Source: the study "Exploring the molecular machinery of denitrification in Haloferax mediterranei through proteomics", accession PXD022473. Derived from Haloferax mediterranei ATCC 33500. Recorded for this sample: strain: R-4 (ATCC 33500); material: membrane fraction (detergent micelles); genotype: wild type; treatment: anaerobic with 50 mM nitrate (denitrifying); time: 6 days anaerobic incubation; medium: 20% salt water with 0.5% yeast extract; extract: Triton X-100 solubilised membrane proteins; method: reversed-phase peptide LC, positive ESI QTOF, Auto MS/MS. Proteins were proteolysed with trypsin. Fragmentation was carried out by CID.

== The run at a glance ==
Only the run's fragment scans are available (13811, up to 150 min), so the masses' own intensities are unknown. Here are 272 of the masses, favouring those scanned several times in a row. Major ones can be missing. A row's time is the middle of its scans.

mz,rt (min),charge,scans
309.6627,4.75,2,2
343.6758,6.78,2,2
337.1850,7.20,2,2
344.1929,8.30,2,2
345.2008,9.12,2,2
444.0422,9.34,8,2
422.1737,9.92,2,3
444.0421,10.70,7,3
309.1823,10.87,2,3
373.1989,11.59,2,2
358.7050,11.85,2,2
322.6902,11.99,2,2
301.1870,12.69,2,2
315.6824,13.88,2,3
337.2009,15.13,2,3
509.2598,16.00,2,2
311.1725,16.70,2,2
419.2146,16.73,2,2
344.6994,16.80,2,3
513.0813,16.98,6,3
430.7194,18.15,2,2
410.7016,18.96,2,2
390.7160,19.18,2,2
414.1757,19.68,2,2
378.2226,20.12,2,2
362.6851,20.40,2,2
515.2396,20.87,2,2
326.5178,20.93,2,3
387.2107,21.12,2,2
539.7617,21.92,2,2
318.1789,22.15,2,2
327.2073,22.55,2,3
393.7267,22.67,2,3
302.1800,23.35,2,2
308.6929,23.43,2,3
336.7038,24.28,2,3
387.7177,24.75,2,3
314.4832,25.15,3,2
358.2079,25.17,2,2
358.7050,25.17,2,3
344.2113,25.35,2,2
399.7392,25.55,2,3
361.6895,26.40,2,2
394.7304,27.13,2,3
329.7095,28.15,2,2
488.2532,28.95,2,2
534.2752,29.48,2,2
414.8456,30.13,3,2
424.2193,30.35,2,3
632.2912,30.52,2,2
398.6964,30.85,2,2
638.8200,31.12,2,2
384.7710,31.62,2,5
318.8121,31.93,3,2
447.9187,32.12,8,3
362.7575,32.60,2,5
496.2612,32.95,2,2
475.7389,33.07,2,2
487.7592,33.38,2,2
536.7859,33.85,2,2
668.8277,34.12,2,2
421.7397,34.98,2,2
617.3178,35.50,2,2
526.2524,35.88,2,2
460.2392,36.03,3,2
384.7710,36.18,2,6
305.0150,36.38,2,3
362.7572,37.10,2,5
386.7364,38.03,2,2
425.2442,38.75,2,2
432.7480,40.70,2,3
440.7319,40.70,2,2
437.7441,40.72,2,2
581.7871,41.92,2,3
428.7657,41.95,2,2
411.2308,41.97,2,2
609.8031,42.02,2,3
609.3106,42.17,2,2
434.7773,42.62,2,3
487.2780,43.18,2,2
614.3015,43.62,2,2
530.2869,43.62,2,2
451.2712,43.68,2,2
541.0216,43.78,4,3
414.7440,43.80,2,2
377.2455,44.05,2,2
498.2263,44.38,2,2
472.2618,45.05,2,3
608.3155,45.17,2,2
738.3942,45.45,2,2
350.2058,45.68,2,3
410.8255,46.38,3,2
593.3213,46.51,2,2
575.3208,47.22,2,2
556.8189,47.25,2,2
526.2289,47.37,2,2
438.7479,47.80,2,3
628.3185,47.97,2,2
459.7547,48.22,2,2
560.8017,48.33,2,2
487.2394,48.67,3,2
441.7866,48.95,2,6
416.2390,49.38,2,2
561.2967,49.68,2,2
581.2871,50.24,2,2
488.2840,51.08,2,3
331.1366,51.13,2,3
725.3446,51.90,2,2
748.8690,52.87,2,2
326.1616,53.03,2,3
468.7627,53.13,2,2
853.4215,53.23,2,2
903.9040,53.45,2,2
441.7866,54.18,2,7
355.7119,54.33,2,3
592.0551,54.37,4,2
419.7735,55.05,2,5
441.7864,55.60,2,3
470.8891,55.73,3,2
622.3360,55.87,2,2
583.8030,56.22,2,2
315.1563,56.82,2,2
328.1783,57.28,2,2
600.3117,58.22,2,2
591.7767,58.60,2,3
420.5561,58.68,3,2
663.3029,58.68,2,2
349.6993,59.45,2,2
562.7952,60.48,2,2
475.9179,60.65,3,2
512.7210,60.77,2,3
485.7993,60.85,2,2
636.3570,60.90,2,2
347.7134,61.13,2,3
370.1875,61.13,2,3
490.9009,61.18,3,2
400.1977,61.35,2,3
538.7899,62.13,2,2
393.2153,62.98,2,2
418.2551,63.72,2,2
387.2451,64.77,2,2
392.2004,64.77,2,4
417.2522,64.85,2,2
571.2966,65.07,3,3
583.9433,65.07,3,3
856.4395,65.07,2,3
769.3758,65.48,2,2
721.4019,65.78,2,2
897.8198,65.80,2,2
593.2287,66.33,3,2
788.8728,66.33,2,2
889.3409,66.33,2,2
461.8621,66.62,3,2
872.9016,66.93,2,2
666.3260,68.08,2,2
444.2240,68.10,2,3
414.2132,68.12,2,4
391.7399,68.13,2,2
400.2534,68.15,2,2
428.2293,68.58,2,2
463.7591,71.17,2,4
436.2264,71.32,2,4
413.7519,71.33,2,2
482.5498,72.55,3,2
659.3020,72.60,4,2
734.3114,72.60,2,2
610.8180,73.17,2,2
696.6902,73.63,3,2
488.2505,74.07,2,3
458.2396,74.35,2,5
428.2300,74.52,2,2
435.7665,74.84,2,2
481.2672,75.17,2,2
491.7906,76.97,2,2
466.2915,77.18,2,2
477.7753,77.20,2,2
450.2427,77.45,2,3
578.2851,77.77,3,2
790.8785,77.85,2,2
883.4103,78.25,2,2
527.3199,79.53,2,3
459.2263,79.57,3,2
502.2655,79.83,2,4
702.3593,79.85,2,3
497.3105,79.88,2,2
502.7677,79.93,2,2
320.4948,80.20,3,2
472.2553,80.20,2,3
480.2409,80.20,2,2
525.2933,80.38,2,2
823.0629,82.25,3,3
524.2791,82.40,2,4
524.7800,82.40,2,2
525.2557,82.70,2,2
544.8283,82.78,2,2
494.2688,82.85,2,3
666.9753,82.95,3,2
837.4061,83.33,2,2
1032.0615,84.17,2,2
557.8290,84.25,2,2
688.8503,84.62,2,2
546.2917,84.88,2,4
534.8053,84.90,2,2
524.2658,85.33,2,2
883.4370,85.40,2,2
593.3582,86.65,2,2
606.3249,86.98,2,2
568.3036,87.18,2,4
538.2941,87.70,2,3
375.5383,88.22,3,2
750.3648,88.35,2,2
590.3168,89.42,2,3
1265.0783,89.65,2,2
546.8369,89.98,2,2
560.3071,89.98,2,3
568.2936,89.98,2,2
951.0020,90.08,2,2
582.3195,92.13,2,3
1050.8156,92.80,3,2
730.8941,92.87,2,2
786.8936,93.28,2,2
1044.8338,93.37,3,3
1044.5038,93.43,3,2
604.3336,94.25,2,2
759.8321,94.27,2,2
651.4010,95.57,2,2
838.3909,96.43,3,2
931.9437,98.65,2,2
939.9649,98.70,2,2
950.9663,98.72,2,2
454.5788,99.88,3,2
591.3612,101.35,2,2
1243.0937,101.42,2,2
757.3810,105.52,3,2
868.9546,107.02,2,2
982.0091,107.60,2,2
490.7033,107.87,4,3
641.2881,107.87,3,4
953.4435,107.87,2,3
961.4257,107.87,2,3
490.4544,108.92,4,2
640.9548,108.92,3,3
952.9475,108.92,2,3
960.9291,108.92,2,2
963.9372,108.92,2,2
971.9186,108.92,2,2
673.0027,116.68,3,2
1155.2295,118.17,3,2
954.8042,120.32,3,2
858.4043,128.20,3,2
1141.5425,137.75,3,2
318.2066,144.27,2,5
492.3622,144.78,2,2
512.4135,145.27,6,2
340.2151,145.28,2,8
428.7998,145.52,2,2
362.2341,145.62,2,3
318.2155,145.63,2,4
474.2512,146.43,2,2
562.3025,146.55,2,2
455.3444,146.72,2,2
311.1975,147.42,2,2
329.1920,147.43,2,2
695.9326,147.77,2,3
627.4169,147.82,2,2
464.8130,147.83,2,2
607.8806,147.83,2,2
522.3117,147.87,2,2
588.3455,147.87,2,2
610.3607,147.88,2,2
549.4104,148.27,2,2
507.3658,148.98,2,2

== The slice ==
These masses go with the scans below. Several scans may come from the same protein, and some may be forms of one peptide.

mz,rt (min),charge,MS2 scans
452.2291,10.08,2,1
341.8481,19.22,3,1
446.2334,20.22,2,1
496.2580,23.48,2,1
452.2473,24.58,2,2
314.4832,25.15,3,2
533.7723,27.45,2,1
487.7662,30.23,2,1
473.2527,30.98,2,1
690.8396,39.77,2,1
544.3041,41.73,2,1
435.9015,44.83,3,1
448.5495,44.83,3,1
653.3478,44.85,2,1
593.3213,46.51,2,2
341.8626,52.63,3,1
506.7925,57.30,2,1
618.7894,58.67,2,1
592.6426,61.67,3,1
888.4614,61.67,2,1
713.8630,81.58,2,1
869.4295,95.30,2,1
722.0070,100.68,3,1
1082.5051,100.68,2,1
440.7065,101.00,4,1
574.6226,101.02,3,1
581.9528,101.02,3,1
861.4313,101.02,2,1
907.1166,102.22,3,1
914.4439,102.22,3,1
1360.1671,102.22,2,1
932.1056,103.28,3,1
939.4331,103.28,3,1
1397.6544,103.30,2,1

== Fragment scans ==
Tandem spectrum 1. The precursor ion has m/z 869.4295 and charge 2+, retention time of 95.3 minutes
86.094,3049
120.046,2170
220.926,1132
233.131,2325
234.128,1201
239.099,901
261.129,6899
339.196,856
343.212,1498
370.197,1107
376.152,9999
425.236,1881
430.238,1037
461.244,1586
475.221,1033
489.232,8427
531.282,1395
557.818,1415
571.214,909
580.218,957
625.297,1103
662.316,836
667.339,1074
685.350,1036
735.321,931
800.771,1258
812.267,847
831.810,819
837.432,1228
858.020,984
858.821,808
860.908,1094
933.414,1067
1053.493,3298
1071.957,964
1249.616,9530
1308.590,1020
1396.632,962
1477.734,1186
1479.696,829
Explained peaks: 343.21: y3; 430.24: y4; 531.28: y5; 662.32: y6; 1053.49: y9; 1249.62: y11; 1477.73: y13; 261.13: b2; 376.15: b3; 489.23: b4; 685.35: b6; 1308.59: b11; 425.24: b4-CH4SO; 667.34: b6-H2O; 120.05: a1; 233.13: a2; 837.43: parent-CH4SO++; 860.91: parent-NH3++; 86.09: Imm-L/I
Call: M[+15.9949]LDLPVYDLMTSPAR (almost certain)

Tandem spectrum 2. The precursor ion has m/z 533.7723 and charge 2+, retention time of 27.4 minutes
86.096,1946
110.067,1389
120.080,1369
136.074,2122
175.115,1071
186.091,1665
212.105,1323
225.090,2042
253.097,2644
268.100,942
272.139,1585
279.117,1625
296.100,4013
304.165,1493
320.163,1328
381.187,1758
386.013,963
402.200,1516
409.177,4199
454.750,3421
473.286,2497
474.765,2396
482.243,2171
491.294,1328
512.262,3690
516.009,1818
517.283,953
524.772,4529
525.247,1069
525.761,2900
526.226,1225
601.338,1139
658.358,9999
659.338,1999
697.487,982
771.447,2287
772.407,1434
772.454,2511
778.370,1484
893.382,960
Explained peaks: 175.12: y1; 473.29: y4; 601.34: y5; 658.36: y6; 771.45: y7; 454.75: y8++; 296.10: b2; 409.18: b3; 778.37: b7; 272.14: y2-NH3; 268.10: a2; 381.19: a3; 524.77: parent-H2O++; 525.25: parent-NH3++; 86.10: Imm-L/I
Call: [+43.0058]-DHLGQAINR (highly likely)

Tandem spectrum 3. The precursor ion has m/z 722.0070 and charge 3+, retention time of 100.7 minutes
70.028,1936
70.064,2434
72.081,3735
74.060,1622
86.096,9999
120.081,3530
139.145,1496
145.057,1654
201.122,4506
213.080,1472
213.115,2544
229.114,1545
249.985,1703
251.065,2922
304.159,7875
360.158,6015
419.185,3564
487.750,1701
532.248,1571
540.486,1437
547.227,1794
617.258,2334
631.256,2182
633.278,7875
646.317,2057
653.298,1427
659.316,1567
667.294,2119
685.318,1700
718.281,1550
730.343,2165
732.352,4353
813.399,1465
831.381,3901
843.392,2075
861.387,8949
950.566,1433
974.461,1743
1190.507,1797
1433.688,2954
Explained peaks: 304.16: y2; 419.19: y3; 633.28: y5; 732.35: y6; 861.39: y7; 974.46: y8; 487.75: y8++; 360.16: b3; 659.32: b6; 730.34: b7; 831.38: b8; 1190.51: b11; 843.39: y7-H2O; 70.06: Imm-P; 72.08: Imm-V; 74.06: Imm-T; 86.10: Imm-L/I; 120.08: Imm-F
Call: MDIADIATPDFIEVDVDER (almost certain)

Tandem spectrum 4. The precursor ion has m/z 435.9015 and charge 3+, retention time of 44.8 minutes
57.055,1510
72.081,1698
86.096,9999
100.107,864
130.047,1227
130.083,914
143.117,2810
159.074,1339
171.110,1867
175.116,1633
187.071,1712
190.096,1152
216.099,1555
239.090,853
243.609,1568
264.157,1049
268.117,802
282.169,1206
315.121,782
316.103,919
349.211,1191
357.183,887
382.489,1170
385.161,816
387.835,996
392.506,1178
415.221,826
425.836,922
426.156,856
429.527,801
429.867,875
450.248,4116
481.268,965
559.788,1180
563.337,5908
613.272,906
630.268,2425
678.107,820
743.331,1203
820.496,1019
Explained peaks: 349.21: y3; 450.25: y4; 563.34: y5; 282.17: y5++; 171.11: b2; 357.18: b4; 630.27: b7; 130.08: y1-NH3; 559.79: y11-NH3++; 143.12: a2; 159.07: internal DA-CO; 187.07: internal DA; 72.08: Imm-V; 86.10: Imm-L/I
Call: AVDAESGLLTTTK (almost certain)

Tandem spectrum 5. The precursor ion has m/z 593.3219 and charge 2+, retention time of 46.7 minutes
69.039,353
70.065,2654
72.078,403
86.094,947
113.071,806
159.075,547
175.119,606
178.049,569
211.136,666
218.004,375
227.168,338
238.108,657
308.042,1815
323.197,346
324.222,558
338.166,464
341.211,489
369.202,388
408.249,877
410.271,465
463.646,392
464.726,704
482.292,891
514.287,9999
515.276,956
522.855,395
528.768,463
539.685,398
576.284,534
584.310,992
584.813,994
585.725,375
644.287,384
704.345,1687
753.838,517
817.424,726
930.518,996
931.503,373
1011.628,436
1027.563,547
Explained peaks: 175.12: y1; 576.28: y4; 704.35: y5; 817.42: y6; 930.52: y7; 1027.56: y8; 514.29: y8++; 159.08: b2; 482.29: b5; 584.31: parent-H2O++; 584.81: parent-NH3++; 70.07: Imm-P; 86.09: Imm-L/I
Call: GTPLIQC[+57.0215]QIR (almost certain)

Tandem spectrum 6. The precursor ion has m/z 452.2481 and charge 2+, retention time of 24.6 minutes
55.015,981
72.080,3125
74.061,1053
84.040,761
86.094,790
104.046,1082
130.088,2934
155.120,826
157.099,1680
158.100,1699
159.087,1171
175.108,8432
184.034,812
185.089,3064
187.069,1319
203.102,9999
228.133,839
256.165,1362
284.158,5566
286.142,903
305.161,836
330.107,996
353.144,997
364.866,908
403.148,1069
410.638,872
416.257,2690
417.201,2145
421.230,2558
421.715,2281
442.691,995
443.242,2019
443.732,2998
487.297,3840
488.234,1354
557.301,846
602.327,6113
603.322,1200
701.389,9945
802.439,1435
Explained peaks: 416.26: y4; 487.30: y5; 602.33: y6; 701.39: y7; 802.44: y8; 203.10: b2; 417.20: b4; 488.23: b5; 185.09: b2-H2O; 284.16: b3-H2O; 74.06: a1; 175.11: a2; 443.24: parent-H2O++; 443.73: parent-NH3++; 187.07: internal DA; 72.08: Imm-V; 86.09: Imm-L/I
Call: TTVDAGAIR (almost certain)

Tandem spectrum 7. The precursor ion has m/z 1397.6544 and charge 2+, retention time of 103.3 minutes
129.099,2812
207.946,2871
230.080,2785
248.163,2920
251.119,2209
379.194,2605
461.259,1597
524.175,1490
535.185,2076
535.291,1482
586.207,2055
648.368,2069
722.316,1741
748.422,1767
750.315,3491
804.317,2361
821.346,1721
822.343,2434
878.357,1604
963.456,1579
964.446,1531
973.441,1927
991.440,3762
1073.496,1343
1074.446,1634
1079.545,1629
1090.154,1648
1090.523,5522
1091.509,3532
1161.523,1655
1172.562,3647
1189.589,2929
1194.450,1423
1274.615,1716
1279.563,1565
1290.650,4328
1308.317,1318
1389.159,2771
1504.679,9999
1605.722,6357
Explained peaks: 248.16: y2; 379.19: y3; 535.29: y5; 648.37: y6; 1504.68: y14; 1605.72: y15; 1079.55: y21++; 750.32: b6; 821.35: b7; 878.36: b8; 991.44: b9; 1090.52: b10; 1189.59: b11; 1290.65: b12; 804.32: b7-NH3; 973.44: b9-H2O; 1073.50: b10-NH3; 1172.56: b11-NH3; 251.12: a2; 722.32: a6; 963.46: a9; 1389.16: parent-NH3++
Call: MFEDNIAGLVVTPEDDDGEVLGVMTK (highly likely)

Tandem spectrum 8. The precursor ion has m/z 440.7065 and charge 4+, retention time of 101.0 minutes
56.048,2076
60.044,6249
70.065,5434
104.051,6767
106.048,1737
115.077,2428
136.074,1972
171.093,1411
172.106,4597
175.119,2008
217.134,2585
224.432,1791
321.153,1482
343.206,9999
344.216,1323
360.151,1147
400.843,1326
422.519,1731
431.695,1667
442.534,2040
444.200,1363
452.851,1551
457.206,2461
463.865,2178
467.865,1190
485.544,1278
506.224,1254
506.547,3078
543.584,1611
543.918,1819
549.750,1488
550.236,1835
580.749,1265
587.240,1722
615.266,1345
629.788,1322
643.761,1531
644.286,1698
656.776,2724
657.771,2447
Explained peaks: none
Call: unidentified

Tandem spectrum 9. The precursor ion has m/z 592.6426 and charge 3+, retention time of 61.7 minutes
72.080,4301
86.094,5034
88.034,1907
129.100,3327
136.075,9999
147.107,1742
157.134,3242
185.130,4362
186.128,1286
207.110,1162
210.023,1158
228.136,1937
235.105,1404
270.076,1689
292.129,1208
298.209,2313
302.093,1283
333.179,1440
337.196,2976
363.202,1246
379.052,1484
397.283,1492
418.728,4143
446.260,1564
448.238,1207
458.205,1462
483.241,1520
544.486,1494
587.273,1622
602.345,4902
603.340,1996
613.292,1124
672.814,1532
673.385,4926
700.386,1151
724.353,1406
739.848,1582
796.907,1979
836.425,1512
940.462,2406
Explained peaks: 333.18: y3; 446.26: y4; 602.35: y6; 673.39: y7; 337.20: y7++; 418.73: y8++; 739.85: y14++; 185.13: b2; 298.21: b3; 397.28: b4; 940.46: b9; 129.10: y1-H2O; 157.13: a2; 207.11: internal YA-CO; 235.11: internal YA; 292.13: internal YAG; 72.08: Imm-V; 86.09: Imm-L/I; 136.08: Imm-Y
Call: AIIVQNDGEYAGVIGEK (almost certain)

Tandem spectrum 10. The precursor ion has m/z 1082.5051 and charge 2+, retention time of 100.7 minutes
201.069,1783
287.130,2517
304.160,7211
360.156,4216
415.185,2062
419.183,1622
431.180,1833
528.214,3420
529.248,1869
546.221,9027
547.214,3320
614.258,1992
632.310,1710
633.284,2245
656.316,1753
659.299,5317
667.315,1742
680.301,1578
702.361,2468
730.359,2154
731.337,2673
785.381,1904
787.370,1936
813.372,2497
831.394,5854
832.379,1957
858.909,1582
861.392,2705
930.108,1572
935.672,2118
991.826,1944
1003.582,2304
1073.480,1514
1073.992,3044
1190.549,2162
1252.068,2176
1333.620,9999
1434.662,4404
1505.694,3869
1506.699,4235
The same neutral mass as scan 3, at another charge and at about the same time. Shared peaks include scan 3's b3, b8, y2, y3, y5 and y7.
Explained peaks: 304.16: y2; 419.18: y3; 633.28: y5; 861.39: y7; 1333.62: y11; 667.32: y11++; 1434.66: y12; 1505.69: y13; 360.16: b3; 546.22: b5; 659.30: b6; 831.39: b8; 1190.55: b11; 287.13: y2-NH3; 858.91: y15-NH3++; 528.21: b5-H2O; 813.37: b8-H2O; 1073.99: parent-NH3++; 1506.70: y13 isotope
Call: MDIADIATPDFIEVDVDER (almost certain)

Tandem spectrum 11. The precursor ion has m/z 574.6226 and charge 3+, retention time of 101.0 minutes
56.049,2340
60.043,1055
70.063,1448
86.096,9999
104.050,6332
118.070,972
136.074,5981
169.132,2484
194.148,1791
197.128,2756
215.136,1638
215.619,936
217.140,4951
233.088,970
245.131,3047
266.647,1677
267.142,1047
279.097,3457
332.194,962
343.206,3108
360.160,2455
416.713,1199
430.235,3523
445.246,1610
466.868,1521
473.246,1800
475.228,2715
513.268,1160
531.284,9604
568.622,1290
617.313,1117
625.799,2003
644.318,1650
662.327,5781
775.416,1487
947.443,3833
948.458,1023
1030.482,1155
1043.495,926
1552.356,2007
Compared with scan 1, this peptide measures about 16.00 Da lighter. Recurring here: that scan's y3, y4, y5 and y6. Shifted by that mass: scan 1's b2 to 245.13, b3 to 360.16, b4 to 473.25.
Explained peaks: 343.21: y3; 430.24: y4; 531.28: y5; 662.33: y6; 775.42: y7; 245.13: b2; 360.16: b3; 473.25: b4; 947.44: b8; 513.27: y5-H2O; 644.32: y6-H2O; 217.14: a2; 445.25: a4; 568.62: parent-H2O+++; 169.13: internal PV-CO; 197.13: internal PV; 279.10: internal YD; 60.04: Imm-S; 70.06: Imm-P; 86.10: Imm-L/I; 104.05: Imm-M; 136.07: Imm-Y
Call: MLDLPVYDLMTSPAR (almost certain)

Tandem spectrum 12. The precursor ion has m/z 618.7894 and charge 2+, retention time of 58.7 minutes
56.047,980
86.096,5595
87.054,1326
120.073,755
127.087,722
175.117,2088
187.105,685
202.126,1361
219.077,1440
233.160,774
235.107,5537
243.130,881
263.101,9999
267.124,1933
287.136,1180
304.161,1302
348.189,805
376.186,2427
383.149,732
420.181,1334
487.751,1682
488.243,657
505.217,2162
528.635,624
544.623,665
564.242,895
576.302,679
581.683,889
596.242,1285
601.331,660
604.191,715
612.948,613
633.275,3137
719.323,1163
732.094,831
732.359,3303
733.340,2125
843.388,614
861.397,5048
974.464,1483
Compared with scan 10, this peptide measures about 927.43 Da lighter. Recurring here: that scan's y2, y5 and y7.
Explained peaks: 175.12: y1; 304.16: y2; 633.28: y5; 732.36: y6; 861.40: y7; 974.46: y8; 487.75: y8++; 263.10: b2; 376.19: b3; 719.32: b6; 287.14: y2-NH3; 843.39: y7-H2O; 235.11: a2; 348.19: a3; 86.10: Imm-L/I
Call: DFIEVDVDER (almost certain)

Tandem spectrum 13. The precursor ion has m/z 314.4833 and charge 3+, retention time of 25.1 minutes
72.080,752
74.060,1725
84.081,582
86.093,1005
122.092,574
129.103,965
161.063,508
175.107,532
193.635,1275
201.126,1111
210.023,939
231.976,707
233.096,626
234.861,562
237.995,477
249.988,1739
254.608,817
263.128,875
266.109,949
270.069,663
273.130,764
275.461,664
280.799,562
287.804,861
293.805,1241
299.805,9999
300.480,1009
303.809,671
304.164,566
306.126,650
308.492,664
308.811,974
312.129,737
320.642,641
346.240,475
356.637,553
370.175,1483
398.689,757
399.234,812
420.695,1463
Explained peaks: 320.64: y6++; 370.18: y7++; 420.70: y8++; 280.80: y8+++; 399.23: y4-NH3; 312.13: y6-NH3++; 74.06: a1; 175.11: a2; 308.81: parent-NH3+++; 72.08: Imm-V
Call: TTVDAGAIR and a calcium ion in place of two protons (+37.947 Da), position not fixed by the fragments (less likely)

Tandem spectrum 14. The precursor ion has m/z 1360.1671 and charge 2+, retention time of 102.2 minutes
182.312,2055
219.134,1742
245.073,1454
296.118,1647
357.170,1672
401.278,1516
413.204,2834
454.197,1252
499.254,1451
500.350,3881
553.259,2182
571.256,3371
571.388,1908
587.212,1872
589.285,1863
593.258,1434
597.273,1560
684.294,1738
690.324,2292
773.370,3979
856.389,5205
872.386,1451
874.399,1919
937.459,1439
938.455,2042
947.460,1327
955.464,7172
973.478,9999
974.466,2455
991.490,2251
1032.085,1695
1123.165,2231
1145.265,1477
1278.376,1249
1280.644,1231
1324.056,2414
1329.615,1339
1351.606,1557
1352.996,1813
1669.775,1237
Explained peaks: 401.28: y3; 500.35: y4; 571.39: y5; 589.29: b6; 690.32: b7; 991.49: b10; 413.20: b4-H2O; 773.37: b8-H2O; 874.40: b9-H2O; 973.48: b10-H2O
Call: TETVSATTTVPNDYNYYIDAVLLR (about even)

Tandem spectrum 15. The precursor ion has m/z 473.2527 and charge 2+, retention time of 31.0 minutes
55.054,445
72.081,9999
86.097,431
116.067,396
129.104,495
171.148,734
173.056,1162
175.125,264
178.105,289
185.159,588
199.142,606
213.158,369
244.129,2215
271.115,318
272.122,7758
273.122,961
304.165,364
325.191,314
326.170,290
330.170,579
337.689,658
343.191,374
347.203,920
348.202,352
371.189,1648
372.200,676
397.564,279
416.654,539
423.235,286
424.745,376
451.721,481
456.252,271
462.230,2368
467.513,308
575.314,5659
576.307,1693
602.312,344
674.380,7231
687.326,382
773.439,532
Explained peaks: 347.20: y3; 462.23: y4; 575.31: y5; 674.38: y6; 337.69: y6++; 773.44: y7; 173.06: b2; 272.12: b3; 371.19: b4; 244.13: a3; 171.15: internal VV-CO; 199.14: internal VV; 213.16: internal VI; 72.08: Imm-V; 86.10: Imm-L/I
Call: DGVVIDTAR (almost certain)

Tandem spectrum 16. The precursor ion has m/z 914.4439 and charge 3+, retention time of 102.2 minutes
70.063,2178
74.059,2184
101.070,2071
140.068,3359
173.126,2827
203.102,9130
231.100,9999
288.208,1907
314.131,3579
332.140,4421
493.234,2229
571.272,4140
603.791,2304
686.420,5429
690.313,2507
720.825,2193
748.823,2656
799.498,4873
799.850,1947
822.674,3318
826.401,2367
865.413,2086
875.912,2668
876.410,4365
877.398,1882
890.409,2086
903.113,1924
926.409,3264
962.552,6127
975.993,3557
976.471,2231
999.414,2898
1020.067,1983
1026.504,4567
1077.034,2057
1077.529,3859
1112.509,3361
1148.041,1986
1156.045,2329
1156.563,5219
Explained peaks: 288.21: y2; 686.42: y6; 799.50: y7; 962.55: y8; 875.91: y14++; 975.99: y16++; 1026.50: y17++; 1077.03: y18++; 1156.05: y20++; 231.10: b2; 332.14: b3; 314.13: b3-H2O; 571.27: b6-H2O; 74.06: a1; 203.10: a2; 70.06: Imm-P; 876.41: y14++ isotope; 1077.53: y18++ isotope
Call: TETVSATTTVPNDYNYYIDAVLLR plus a sodium ion in place of a proton (+21.982 Da), site not determined (about even)

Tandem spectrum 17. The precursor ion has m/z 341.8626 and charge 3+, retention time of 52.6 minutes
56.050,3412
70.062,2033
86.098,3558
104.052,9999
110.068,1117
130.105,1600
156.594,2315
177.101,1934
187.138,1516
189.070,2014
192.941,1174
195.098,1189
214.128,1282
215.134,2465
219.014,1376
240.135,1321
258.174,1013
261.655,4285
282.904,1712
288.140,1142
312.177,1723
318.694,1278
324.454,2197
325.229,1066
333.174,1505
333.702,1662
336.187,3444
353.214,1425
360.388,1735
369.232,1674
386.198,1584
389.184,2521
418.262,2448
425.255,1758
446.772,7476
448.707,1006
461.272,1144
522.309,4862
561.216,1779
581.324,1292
Explained peaks: 312.18: y2; 156.59: y2++; 425.26: y3; 522.31: y4; 418.26: y7++; 446.77: y8++; 189.07: b2; 288.14: b3; 389.18: b4; 336.19: parent-NH3+++; 70.06: Imm-P; 86.10: Imm-L/I; 104.05: Imm-M
Call: MGVTLPIHR (almost certain)

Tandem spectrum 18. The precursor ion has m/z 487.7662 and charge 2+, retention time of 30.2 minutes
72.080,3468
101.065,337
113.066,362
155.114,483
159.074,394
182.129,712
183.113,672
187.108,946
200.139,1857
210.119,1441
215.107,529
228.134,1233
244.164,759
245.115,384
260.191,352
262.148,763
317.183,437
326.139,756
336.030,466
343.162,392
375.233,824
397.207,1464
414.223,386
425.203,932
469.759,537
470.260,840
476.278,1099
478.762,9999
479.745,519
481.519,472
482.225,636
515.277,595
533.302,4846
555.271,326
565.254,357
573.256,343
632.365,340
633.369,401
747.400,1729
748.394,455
Explained peaks: 262.15: y2; 375.23: y3; 476.28: y4; 533.30: y5; 632.37: y6; 747.40: y7; 228.13: b2; 343.16: b3; 210.12: b2-H2O; 326.14: b3-NH3; 425.20: b4-NH3; 482.23: b5-NH3; 200.14: a2; 478.76: parent-H2O++; 159.07: internal GT; 72.08: Imm-V
Call: QVDVGTISR (almost certain)

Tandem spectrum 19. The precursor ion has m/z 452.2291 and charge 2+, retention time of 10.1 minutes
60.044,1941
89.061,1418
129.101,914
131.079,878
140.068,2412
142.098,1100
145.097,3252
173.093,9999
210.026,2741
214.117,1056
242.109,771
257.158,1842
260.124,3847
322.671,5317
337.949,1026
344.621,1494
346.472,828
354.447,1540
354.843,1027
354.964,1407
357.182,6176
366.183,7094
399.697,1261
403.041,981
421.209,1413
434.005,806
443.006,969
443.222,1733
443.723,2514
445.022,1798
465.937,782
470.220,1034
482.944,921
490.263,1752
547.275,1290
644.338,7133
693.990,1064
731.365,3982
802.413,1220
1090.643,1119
Explained peaks: 490.26: y4; 547.28: y5; 644.34: y6; 322.67: y6++; 731.37: y7; 366.18: y7++; 802.41: y8; 173.09: b2; 260.12: b3; 357.18: b4; 257.16: y2-NH3; 242.11: b3-H2O; 145.10: a2; 443.22: parent-H2O++; 443.72: parent-NH3++; 60.04: Imm-S
Call: TASPGESVR (almost certain)

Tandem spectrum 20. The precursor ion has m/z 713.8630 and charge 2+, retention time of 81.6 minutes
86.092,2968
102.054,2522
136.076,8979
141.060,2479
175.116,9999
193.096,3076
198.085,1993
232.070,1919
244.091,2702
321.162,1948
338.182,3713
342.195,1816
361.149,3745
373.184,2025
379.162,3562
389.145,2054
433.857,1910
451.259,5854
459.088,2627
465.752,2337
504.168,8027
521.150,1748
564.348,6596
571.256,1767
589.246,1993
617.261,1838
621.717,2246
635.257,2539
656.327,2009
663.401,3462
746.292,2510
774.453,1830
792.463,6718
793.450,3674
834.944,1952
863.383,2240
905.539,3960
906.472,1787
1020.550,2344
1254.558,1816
Explained peaks: 175.12: y1; 338.18: y2; 451.26: y3; 564.35: y4; 792.46: y6; 905.54: y7; 1020.55: y8; 244.09: b3; 635.26: b6; 863.38: b8; 321.16: y2-NH3; 774.45: y6-H2O; 389.15: b4-H2O; 504.17: b5-H2O; 617.26: b6-H2O; 746.29: b7-H2O; 102.05: a1; 136.08: Imm-Y
Call: EGGYDIEVILYR (almost certain)

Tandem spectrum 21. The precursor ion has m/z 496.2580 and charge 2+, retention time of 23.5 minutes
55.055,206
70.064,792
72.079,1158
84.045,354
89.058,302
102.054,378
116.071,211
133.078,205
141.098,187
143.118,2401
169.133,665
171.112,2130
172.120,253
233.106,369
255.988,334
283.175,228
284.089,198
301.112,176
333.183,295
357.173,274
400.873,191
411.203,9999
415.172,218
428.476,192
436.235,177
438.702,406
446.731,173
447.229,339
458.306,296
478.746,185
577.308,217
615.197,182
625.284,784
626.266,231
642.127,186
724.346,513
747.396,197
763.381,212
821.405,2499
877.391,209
Explained peaks: 333.18: y3; 625.28: y5; 724.35: y6; 821.41: y7; 411.20: y7++; 446.73: y8++; 171.11: b2; 143.12: a2; 70.06: Imm-P; 72.08: Imm-V; 84.05: Imm-E-H2O; 102.05: Imm-E
Call: VAPVYEGEK (almost certain)

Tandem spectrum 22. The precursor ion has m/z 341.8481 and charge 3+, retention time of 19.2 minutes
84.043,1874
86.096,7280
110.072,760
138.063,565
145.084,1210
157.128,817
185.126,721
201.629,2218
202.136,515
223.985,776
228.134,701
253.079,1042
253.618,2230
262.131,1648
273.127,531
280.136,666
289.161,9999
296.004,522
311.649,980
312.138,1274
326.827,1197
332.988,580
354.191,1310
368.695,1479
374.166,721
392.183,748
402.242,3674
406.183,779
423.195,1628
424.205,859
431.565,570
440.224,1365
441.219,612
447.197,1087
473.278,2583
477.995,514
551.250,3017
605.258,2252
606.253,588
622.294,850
Explained peaks: 289.16: y2; 145.08: y2++; 402.24: y3; 201.63: y3++; 473.28: y4; 423.20: b4; 551.25: b5; 622.29: b6; 311.65: b6++; 605.26: b6-NH3; 185.13: internal AI; 228.13: internal IN; 84.04: Imm-Q-NH3; 86.10: Imm-L/I; 110.07: Imm-H
Call: DHLGQAINR (highly likely)

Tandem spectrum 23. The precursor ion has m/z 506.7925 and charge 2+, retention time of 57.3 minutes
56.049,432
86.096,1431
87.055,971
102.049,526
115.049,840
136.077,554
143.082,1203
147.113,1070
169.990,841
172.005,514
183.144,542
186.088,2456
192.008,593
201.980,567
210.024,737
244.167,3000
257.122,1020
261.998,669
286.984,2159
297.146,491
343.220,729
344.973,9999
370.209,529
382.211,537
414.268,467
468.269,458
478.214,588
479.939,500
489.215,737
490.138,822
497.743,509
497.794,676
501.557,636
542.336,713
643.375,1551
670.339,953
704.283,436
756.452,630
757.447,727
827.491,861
Explained peaks: 147.11: y1; 244.17: y2; 414.27: y4; 542.34: y5; 643.38: y6; 756.45: y7; 827.49: y8; 115.05: b1; 186.09: b2; 257.12: b3; 370.21: b4; 670.34: b7; 87.06: a1; 497.79: parent-H2O++; 86.10: Imm-L/I
Call: [+43.0058]-AAALTQAVPK (highly likely)

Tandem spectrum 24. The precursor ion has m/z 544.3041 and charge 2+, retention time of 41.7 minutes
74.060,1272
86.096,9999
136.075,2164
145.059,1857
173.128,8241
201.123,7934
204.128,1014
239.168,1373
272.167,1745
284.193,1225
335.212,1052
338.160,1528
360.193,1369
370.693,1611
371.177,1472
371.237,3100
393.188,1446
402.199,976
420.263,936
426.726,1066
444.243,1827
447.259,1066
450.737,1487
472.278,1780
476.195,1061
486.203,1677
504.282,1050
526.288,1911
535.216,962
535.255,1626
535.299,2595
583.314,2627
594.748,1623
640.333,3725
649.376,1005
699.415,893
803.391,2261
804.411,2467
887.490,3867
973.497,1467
Explained peaks: 272.17: y2; 371.24: y3; 472.28: y4; 699.42: y6; 887.49: y8; 444.24: y8++; 201.12: b2; 74.06: a1; 173.13: a2; 535.30: parent-H2O++; 86.10: Imm-L/I
Call: TVSTNLTVPR (less likely)
Likely co-fragmented peptide: IGIYGPPNAGK [z=2] - 284.19: b3; 447.26: b4; 504.28: b5; 583.31: y6; 640.33: y7; 973.50: y10

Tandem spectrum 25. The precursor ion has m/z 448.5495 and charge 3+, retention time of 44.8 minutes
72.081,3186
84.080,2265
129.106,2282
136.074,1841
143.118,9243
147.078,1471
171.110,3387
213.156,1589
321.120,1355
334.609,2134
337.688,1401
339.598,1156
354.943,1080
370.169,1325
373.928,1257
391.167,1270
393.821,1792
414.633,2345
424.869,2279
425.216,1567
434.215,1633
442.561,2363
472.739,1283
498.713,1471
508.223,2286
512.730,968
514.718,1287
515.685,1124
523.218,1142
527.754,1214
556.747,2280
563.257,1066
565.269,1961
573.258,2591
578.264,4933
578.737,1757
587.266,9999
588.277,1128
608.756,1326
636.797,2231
Explained peaks: none
Call: none found

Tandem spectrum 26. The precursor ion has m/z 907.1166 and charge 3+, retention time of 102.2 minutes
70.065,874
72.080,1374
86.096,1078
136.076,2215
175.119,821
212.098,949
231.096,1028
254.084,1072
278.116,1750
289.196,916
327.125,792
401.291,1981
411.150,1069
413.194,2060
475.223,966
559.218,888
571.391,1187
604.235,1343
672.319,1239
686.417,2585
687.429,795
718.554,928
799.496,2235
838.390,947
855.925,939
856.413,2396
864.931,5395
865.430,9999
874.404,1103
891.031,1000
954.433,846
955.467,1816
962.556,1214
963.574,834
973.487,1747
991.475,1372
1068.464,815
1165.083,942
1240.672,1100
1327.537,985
Explained peaks: 175.12: y1; 401.29: y3; 571.39: y5; 686.42: y6; 799.50: y7; 962.56: y8; 864.93: y14++; 231.10: b2; 991.48: b10; 855.93: y14-H2O++; 856.41: y14-NH3++; 672.32: b7-H2O; 874.40: b9-H2O; 973.49: b10-H2O; 604.24: internal YNYY; 70.07: Imm-P; 72.08: Imm-V; 86.10: Imm-L/I; 136.08: Imm-Y; 865.43: y14++ isotope
Call: TETVSATTTVPNDYNYYIDAVLLR (highly likely)

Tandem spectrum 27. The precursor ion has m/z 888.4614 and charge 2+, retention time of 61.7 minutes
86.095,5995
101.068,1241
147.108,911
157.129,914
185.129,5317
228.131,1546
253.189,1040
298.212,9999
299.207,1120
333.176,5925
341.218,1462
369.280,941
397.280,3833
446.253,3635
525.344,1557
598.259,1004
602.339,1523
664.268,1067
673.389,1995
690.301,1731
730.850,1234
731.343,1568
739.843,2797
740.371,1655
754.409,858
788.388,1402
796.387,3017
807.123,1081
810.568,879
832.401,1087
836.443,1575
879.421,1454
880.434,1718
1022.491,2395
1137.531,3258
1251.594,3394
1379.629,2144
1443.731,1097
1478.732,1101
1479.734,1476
The same neutral mass as scan 9, in a different charge state and at about the same time. Recurring here: that scan's b2, b3, b4, y3, y4, y6 and y7.
Explained peaks: 333.18: y3; 446.25: y4; 602.34: y6; 673.39: y7; 836.44: y8; 1137.53: y11; 1251.59: y12; 1379.63: y13; 1478.73: y14; 796.39: y15++; 185.13: b2; 298.21: b3; 397.28: b4; 525.34: b5; 754.41: b7; 1443.73: b14; 730.85: y14-H2O++; 731.34: y14-NH3++; 341.22: internal IVQ; 86.10: Imm-L/I; 1479.73: y14 isotope
Call: AIIVQNDGEYAGVIGEK (almost certain)

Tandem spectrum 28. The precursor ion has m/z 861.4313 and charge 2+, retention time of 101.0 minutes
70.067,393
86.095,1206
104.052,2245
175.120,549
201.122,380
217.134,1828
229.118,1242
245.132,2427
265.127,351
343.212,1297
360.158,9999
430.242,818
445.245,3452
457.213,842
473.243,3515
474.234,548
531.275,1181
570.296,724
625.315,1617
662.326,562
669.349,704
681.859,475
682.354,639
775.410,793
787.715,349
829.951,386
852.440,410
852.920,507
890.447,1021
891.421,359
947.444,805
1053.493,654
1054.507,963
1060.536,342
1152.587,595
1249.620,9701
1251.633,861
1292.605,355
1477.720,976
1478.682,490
Same neutral mass as scan 11, at another charge and at about the same time. The peaks in common include scan 11's b2, b3, b4, b8, y3, y4, y6 and y7.
Explained peaks: 175.12: y1; 343.21: y3; 430.24: y4; 662.33: y6; 775.41: y7; 890.45: y8; 1053.49: y9; 1152.59: y10; 1249.62: y11; 625.32: y11++; 681.86: y12++; 1477.72: y13; 245.13: b2; 360.16: b3; 473.24: b4; 570.30: b5; 947.44: b8; 1060.54: b9; 1292.61: b11; 217.13: a2; 445.25: a4; 852.44: parent-H2O++; 852.92: parent-NH3++; 201.12: internal LD-CO; 229.12: internal LD; 70.07: Imm-P; 86.10: Imm-L/I; 104.05: Imm-M
Call: MLDLPVYDLMTSPAR (almost certain)

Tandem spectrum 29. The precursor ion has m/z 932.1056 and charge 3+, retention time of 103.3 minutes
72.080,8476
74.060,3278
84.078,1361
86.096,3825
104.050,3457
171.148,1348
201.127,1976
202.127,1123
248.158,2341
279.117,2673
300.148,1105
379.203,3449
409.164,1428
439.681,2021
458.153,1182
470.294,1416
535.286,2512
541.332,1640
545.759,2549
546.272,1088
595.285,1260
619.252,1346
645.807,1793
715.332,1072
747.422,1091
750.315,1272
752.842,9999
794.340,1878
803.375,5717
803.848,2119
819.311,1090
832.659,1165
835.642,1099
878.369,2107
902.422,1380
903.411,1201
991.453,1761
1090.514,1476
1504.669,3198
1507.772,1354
The same neutral mass as scan 7, at another charge and at about the same time. Shared peaks include scan 7's b6, b8, b9, b10, y2, y3, y5 and y14.
Explained peaks: 74.06: y1++; 248.16: y2; 379.20: y3; 535.29: y5; 1504.67: y14; 752.84: y14++; 803.38: y15++; 902.42: y17++; 279.12: b2; 750.32: b6; 878.37: b8; 991.45: b9; 1090.51: b10; 72.08: Imm-V; 86.10: Imm-L/I; 104.05: Imm-M
Call: MFEDNIAGLVVTPEDDDGEVLGVMTK (highly likely)

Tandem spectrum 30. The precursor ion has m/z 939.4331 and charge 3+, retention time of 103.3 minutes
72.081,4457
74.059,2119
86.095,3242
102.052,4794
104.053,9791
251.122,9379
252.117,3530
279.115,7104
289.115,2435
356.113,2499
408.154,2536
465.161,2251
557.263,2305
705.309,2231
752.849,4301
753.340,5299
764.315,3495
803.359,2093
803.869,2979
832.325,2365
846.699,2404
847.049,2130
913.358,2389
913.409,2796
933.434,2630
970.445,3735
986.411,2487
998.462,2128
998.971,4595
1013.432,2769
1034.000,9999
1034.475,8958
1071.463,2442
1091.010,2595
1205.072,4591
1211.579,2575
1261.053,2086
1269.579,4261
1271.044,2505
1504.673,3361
Explained peaks: none
Call: unassigned

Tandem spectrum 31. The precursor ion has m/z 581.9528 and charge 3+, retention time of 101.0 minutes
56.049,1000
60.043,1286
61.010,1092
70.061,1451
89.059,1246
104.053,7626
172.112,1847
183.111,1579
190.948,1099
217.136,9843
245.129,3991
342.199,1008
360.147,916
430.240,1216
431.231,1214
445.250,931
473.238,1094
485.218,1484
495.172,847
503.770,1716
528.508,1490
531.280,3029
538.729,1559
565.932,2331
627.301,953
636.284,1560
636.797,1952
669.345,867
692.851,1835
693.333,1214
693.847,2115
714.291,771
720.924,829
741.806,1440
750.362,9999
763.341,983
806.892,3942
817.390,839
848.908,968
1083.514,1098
Explained peaks: 430.24: y4; 531.28: y5; 692.85: y12++; 750.36: y13++; 806.89: y14++; 245.13: b2; 473.24: b4; 669.35: b6; 627.30: y11-H2O++; 217.14: a2; 342.20: internal LDL; 60.04: Imm-S; 104.05: Imm-M
Call: MLDLPVYDLMTSPAR with a sodium ion in place of a proton (+21.982 Da); the site is not settled (about even)

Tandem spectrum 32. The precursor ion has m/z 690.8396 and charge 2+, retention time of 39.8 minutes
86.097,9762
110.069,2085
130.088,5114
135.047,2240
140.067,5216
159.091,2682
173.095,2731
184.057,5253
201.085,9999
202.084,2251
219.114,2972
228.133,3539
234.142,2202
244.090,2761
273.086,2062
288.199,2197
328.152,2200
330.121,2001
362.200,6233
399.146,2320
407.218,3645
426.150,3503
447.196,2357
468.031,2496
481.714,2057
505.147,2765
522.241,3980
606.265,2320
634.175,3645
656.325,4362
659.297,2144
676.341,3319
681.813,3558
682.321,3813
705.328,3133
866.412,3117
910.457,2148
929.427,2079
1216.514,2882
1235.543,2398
Explained peaks: 362.20: y3; 606.27: y5; 705.33: y6; 929.43: y8; 522.24: y9++; 676.34: b6; 130.09: y1-NH3; 682.32: parent-NH3++; 86.10: Imm-L/I; 110.07: Imm-H
Call: [-17.0265]-QLINSHVEDNTK (highly likely)

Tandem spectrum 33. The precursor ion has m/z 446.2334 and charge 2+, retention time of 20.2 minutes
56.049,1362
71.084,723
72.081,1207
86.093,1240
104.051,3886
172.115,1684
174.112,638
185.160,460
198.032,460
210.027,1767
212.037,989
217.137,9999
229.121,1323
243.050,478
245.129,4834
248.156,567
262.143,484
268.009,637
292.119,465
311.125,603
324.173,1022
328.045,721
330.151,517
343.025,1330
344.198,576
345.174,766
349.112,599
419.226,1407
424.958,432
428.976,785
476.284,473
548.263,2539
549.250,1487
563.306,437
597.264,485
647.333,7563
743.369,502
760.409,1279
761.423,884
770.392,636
Explained peaks: 248.16: y2; 419.23: y4; 548.26: y5; 647.33: y6; 324.17: y6++; 760.41: y7; 245.13: b2; 344.20: b3; 345.17: y3-NH3; 217.14: a2; 72.08: Imm-V; 86.09: Imm-L/I; 104.05: Imm-M
Call: MLVEGNTK (almost certain)

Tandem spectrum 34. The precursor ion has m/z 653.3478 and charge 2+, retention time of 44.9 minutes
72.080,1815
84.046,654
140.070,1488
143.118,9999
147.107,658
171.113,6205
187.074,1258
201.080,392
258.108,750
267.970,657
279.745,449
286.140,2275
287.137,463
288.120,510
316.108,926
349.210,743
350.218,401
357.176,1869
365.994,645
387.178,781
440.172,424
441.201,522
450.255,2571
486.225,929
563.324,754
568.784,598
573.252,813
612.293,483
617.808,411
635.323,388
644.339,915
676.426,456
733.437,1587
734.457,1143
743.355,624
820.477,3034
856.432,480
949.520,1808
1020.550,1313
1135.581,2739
The same neutral mass as scan 4, in a different charge state and at about the same time. Recurring here: that scan's b2, b4, y3 and y4.
Explained peaks: 349.21: y3; 450.26: y4; 676.43: y6; 733.44: y7; 820.48: y8; 949.52: y9; 1020.55: y10; 1135.58: y11; 171.11: b2; 286.14: b3; 357.18: b4; 486.23: b5; 573.25: b6; 743.36: b8; 856.43: b9; 143.12: a2; 644.34: parent-H2O++; 288.12: internal AES; 72.08: Imm-V; 84.05: Imm-E-H2O
Call: AVDAESGLLTTTK (almost certain)

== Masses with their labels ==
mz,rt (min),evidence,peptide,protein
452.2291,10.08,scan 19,TASPGESVR,cbs
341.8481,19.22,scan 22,DHLGQAINR,cbs
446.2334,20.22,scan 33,MLVEGNTK,cbs
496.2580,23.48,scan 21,VAPVYEGEK,cbs
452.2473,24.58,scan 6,TTVDAGAIR,PGF-CTERM sorting domain-containing protein (I3R7M6)
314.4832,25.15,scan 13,TTVDAGAIR with a calcium ion in place of two protons (+37.947 Da); the site is not settled (only a guess),"PGF-CTERM sorting domain-containing protein (I3R7M6), if the peptide is right"
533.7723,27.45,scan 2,[+43.0058]-DHLGQAINR,cbs
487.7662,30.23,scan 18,QVDVGTISR,PGF-CTERM sorting domain-containing protein (I3R7M6)
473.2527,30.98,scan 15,DGVVIDTAR,PGF-CTERM sorting domain-containing protein (I3R7M6)
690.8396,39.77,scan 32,[-17.0265]-QLINSHVEDNTK,cbs
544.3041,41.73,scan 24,TVSTNLTVPR (only a guess),"PGF-CTERM sorting domain-containing protein (I3R7M6), if the peptide is right"
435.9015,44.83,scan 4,AVDAESGLLTTTK,PGF-CTERM sorting domain-containing protein (I3R7M6)
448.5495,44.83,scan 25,unknown,-
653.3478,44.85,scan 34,AVDAESGLLTTTK,PGF-CTERM sorting domain-containing protein (I3R7M6)
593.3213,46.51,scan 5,GTPLIQC[+57.0215]QIR,cbs
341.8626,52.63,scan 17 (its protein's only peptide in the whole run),MGVTLPIHR,Uncharacterized protein (M0J5T0) (rests on one peptide)
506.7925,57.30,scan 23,[+43.0058]-AAALTQAVPK,cbs
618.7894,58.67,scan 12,DFIEVDVDER,cbs
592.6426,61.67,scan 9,AIIVQNDGEYAGVIGEK,cbs
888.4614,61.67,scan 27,AIIVQNDGEYAGVIGEK,cbs
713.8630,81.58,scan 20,EGGYDIEVILYR,PGF-CTERM sorting domain-containing protein (I3R7M6)
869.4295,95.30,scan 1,M[+15.9949]LDLPVYDLMTSPAR,cbs
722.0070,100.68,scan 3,MDIADIATPDFIEVDVDER,cbs
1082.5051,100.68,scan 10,MDIADIATPDFIEVDVDER,cbs
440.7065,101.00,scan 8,unknown,-
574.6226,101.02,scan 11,MLDLPVYDLMTSPAR,cbs
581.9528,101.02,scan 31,MLDLPVYDLMTSPAR with a sodium ion in place of a proton (+21.982 Da); the site is not settled (only a guess),"cbs, if the peptide is right"
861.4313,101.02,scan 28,MLDLPVYDLMTSPAR,cbs
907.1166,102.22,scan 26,TETVSATTTVPNDYNYYIDAVLLR,PGF-CTERM sorting domain-containing protein (I3R7M6)
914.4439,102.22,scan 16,"TETVSATTTVPNDYNYYIDAVLLR plus a sodium ion in place of a proton (+21.982 Da), site not determined (only a guess)","PGF-CTERM sorting domain-containing protein (I3R7M6), if the peptide is right"
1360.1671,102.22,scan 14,TETVSATTTVPNDYNYYIDAVLLR (uncertain),"PGF-CTERM sorting domain-containing protein (I3R7M6), if the peptide is right"
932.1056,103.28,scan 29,MFEDNIAGLVVTPEDDDGEVLGVMTK,cbs
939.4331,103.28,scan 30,unknown,-
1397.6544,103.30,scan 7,MFEDNIAGLVVTPEDDDGEVLGVMTK,cbs

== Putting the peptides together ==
- Scans 1, 2, 3, 5, 7, 9, 10, 11, 12, 19, 21, 22, 23, 27, 28, 29, 32 and 33: 12 peptides of CBS domain-containing protein (cbs, I3R769). These scans cover residues 1-19, 34-72, 85-101, 139-147, 197-220, 226-251 and 316-325 of its 380 residues. Scan 31 may belong here too.
- Scans 4, 6, 15, 18, 20, 26 and 34: 6 peptides of PGF-CTERM sorting domain-containing protein (HFX_2555, I3R7M6). These scans cover residues 84-105, 120-131, 218-226 and 230-262 of its 336 residues. Scans 13, 14, 16 and 24 may belong here too.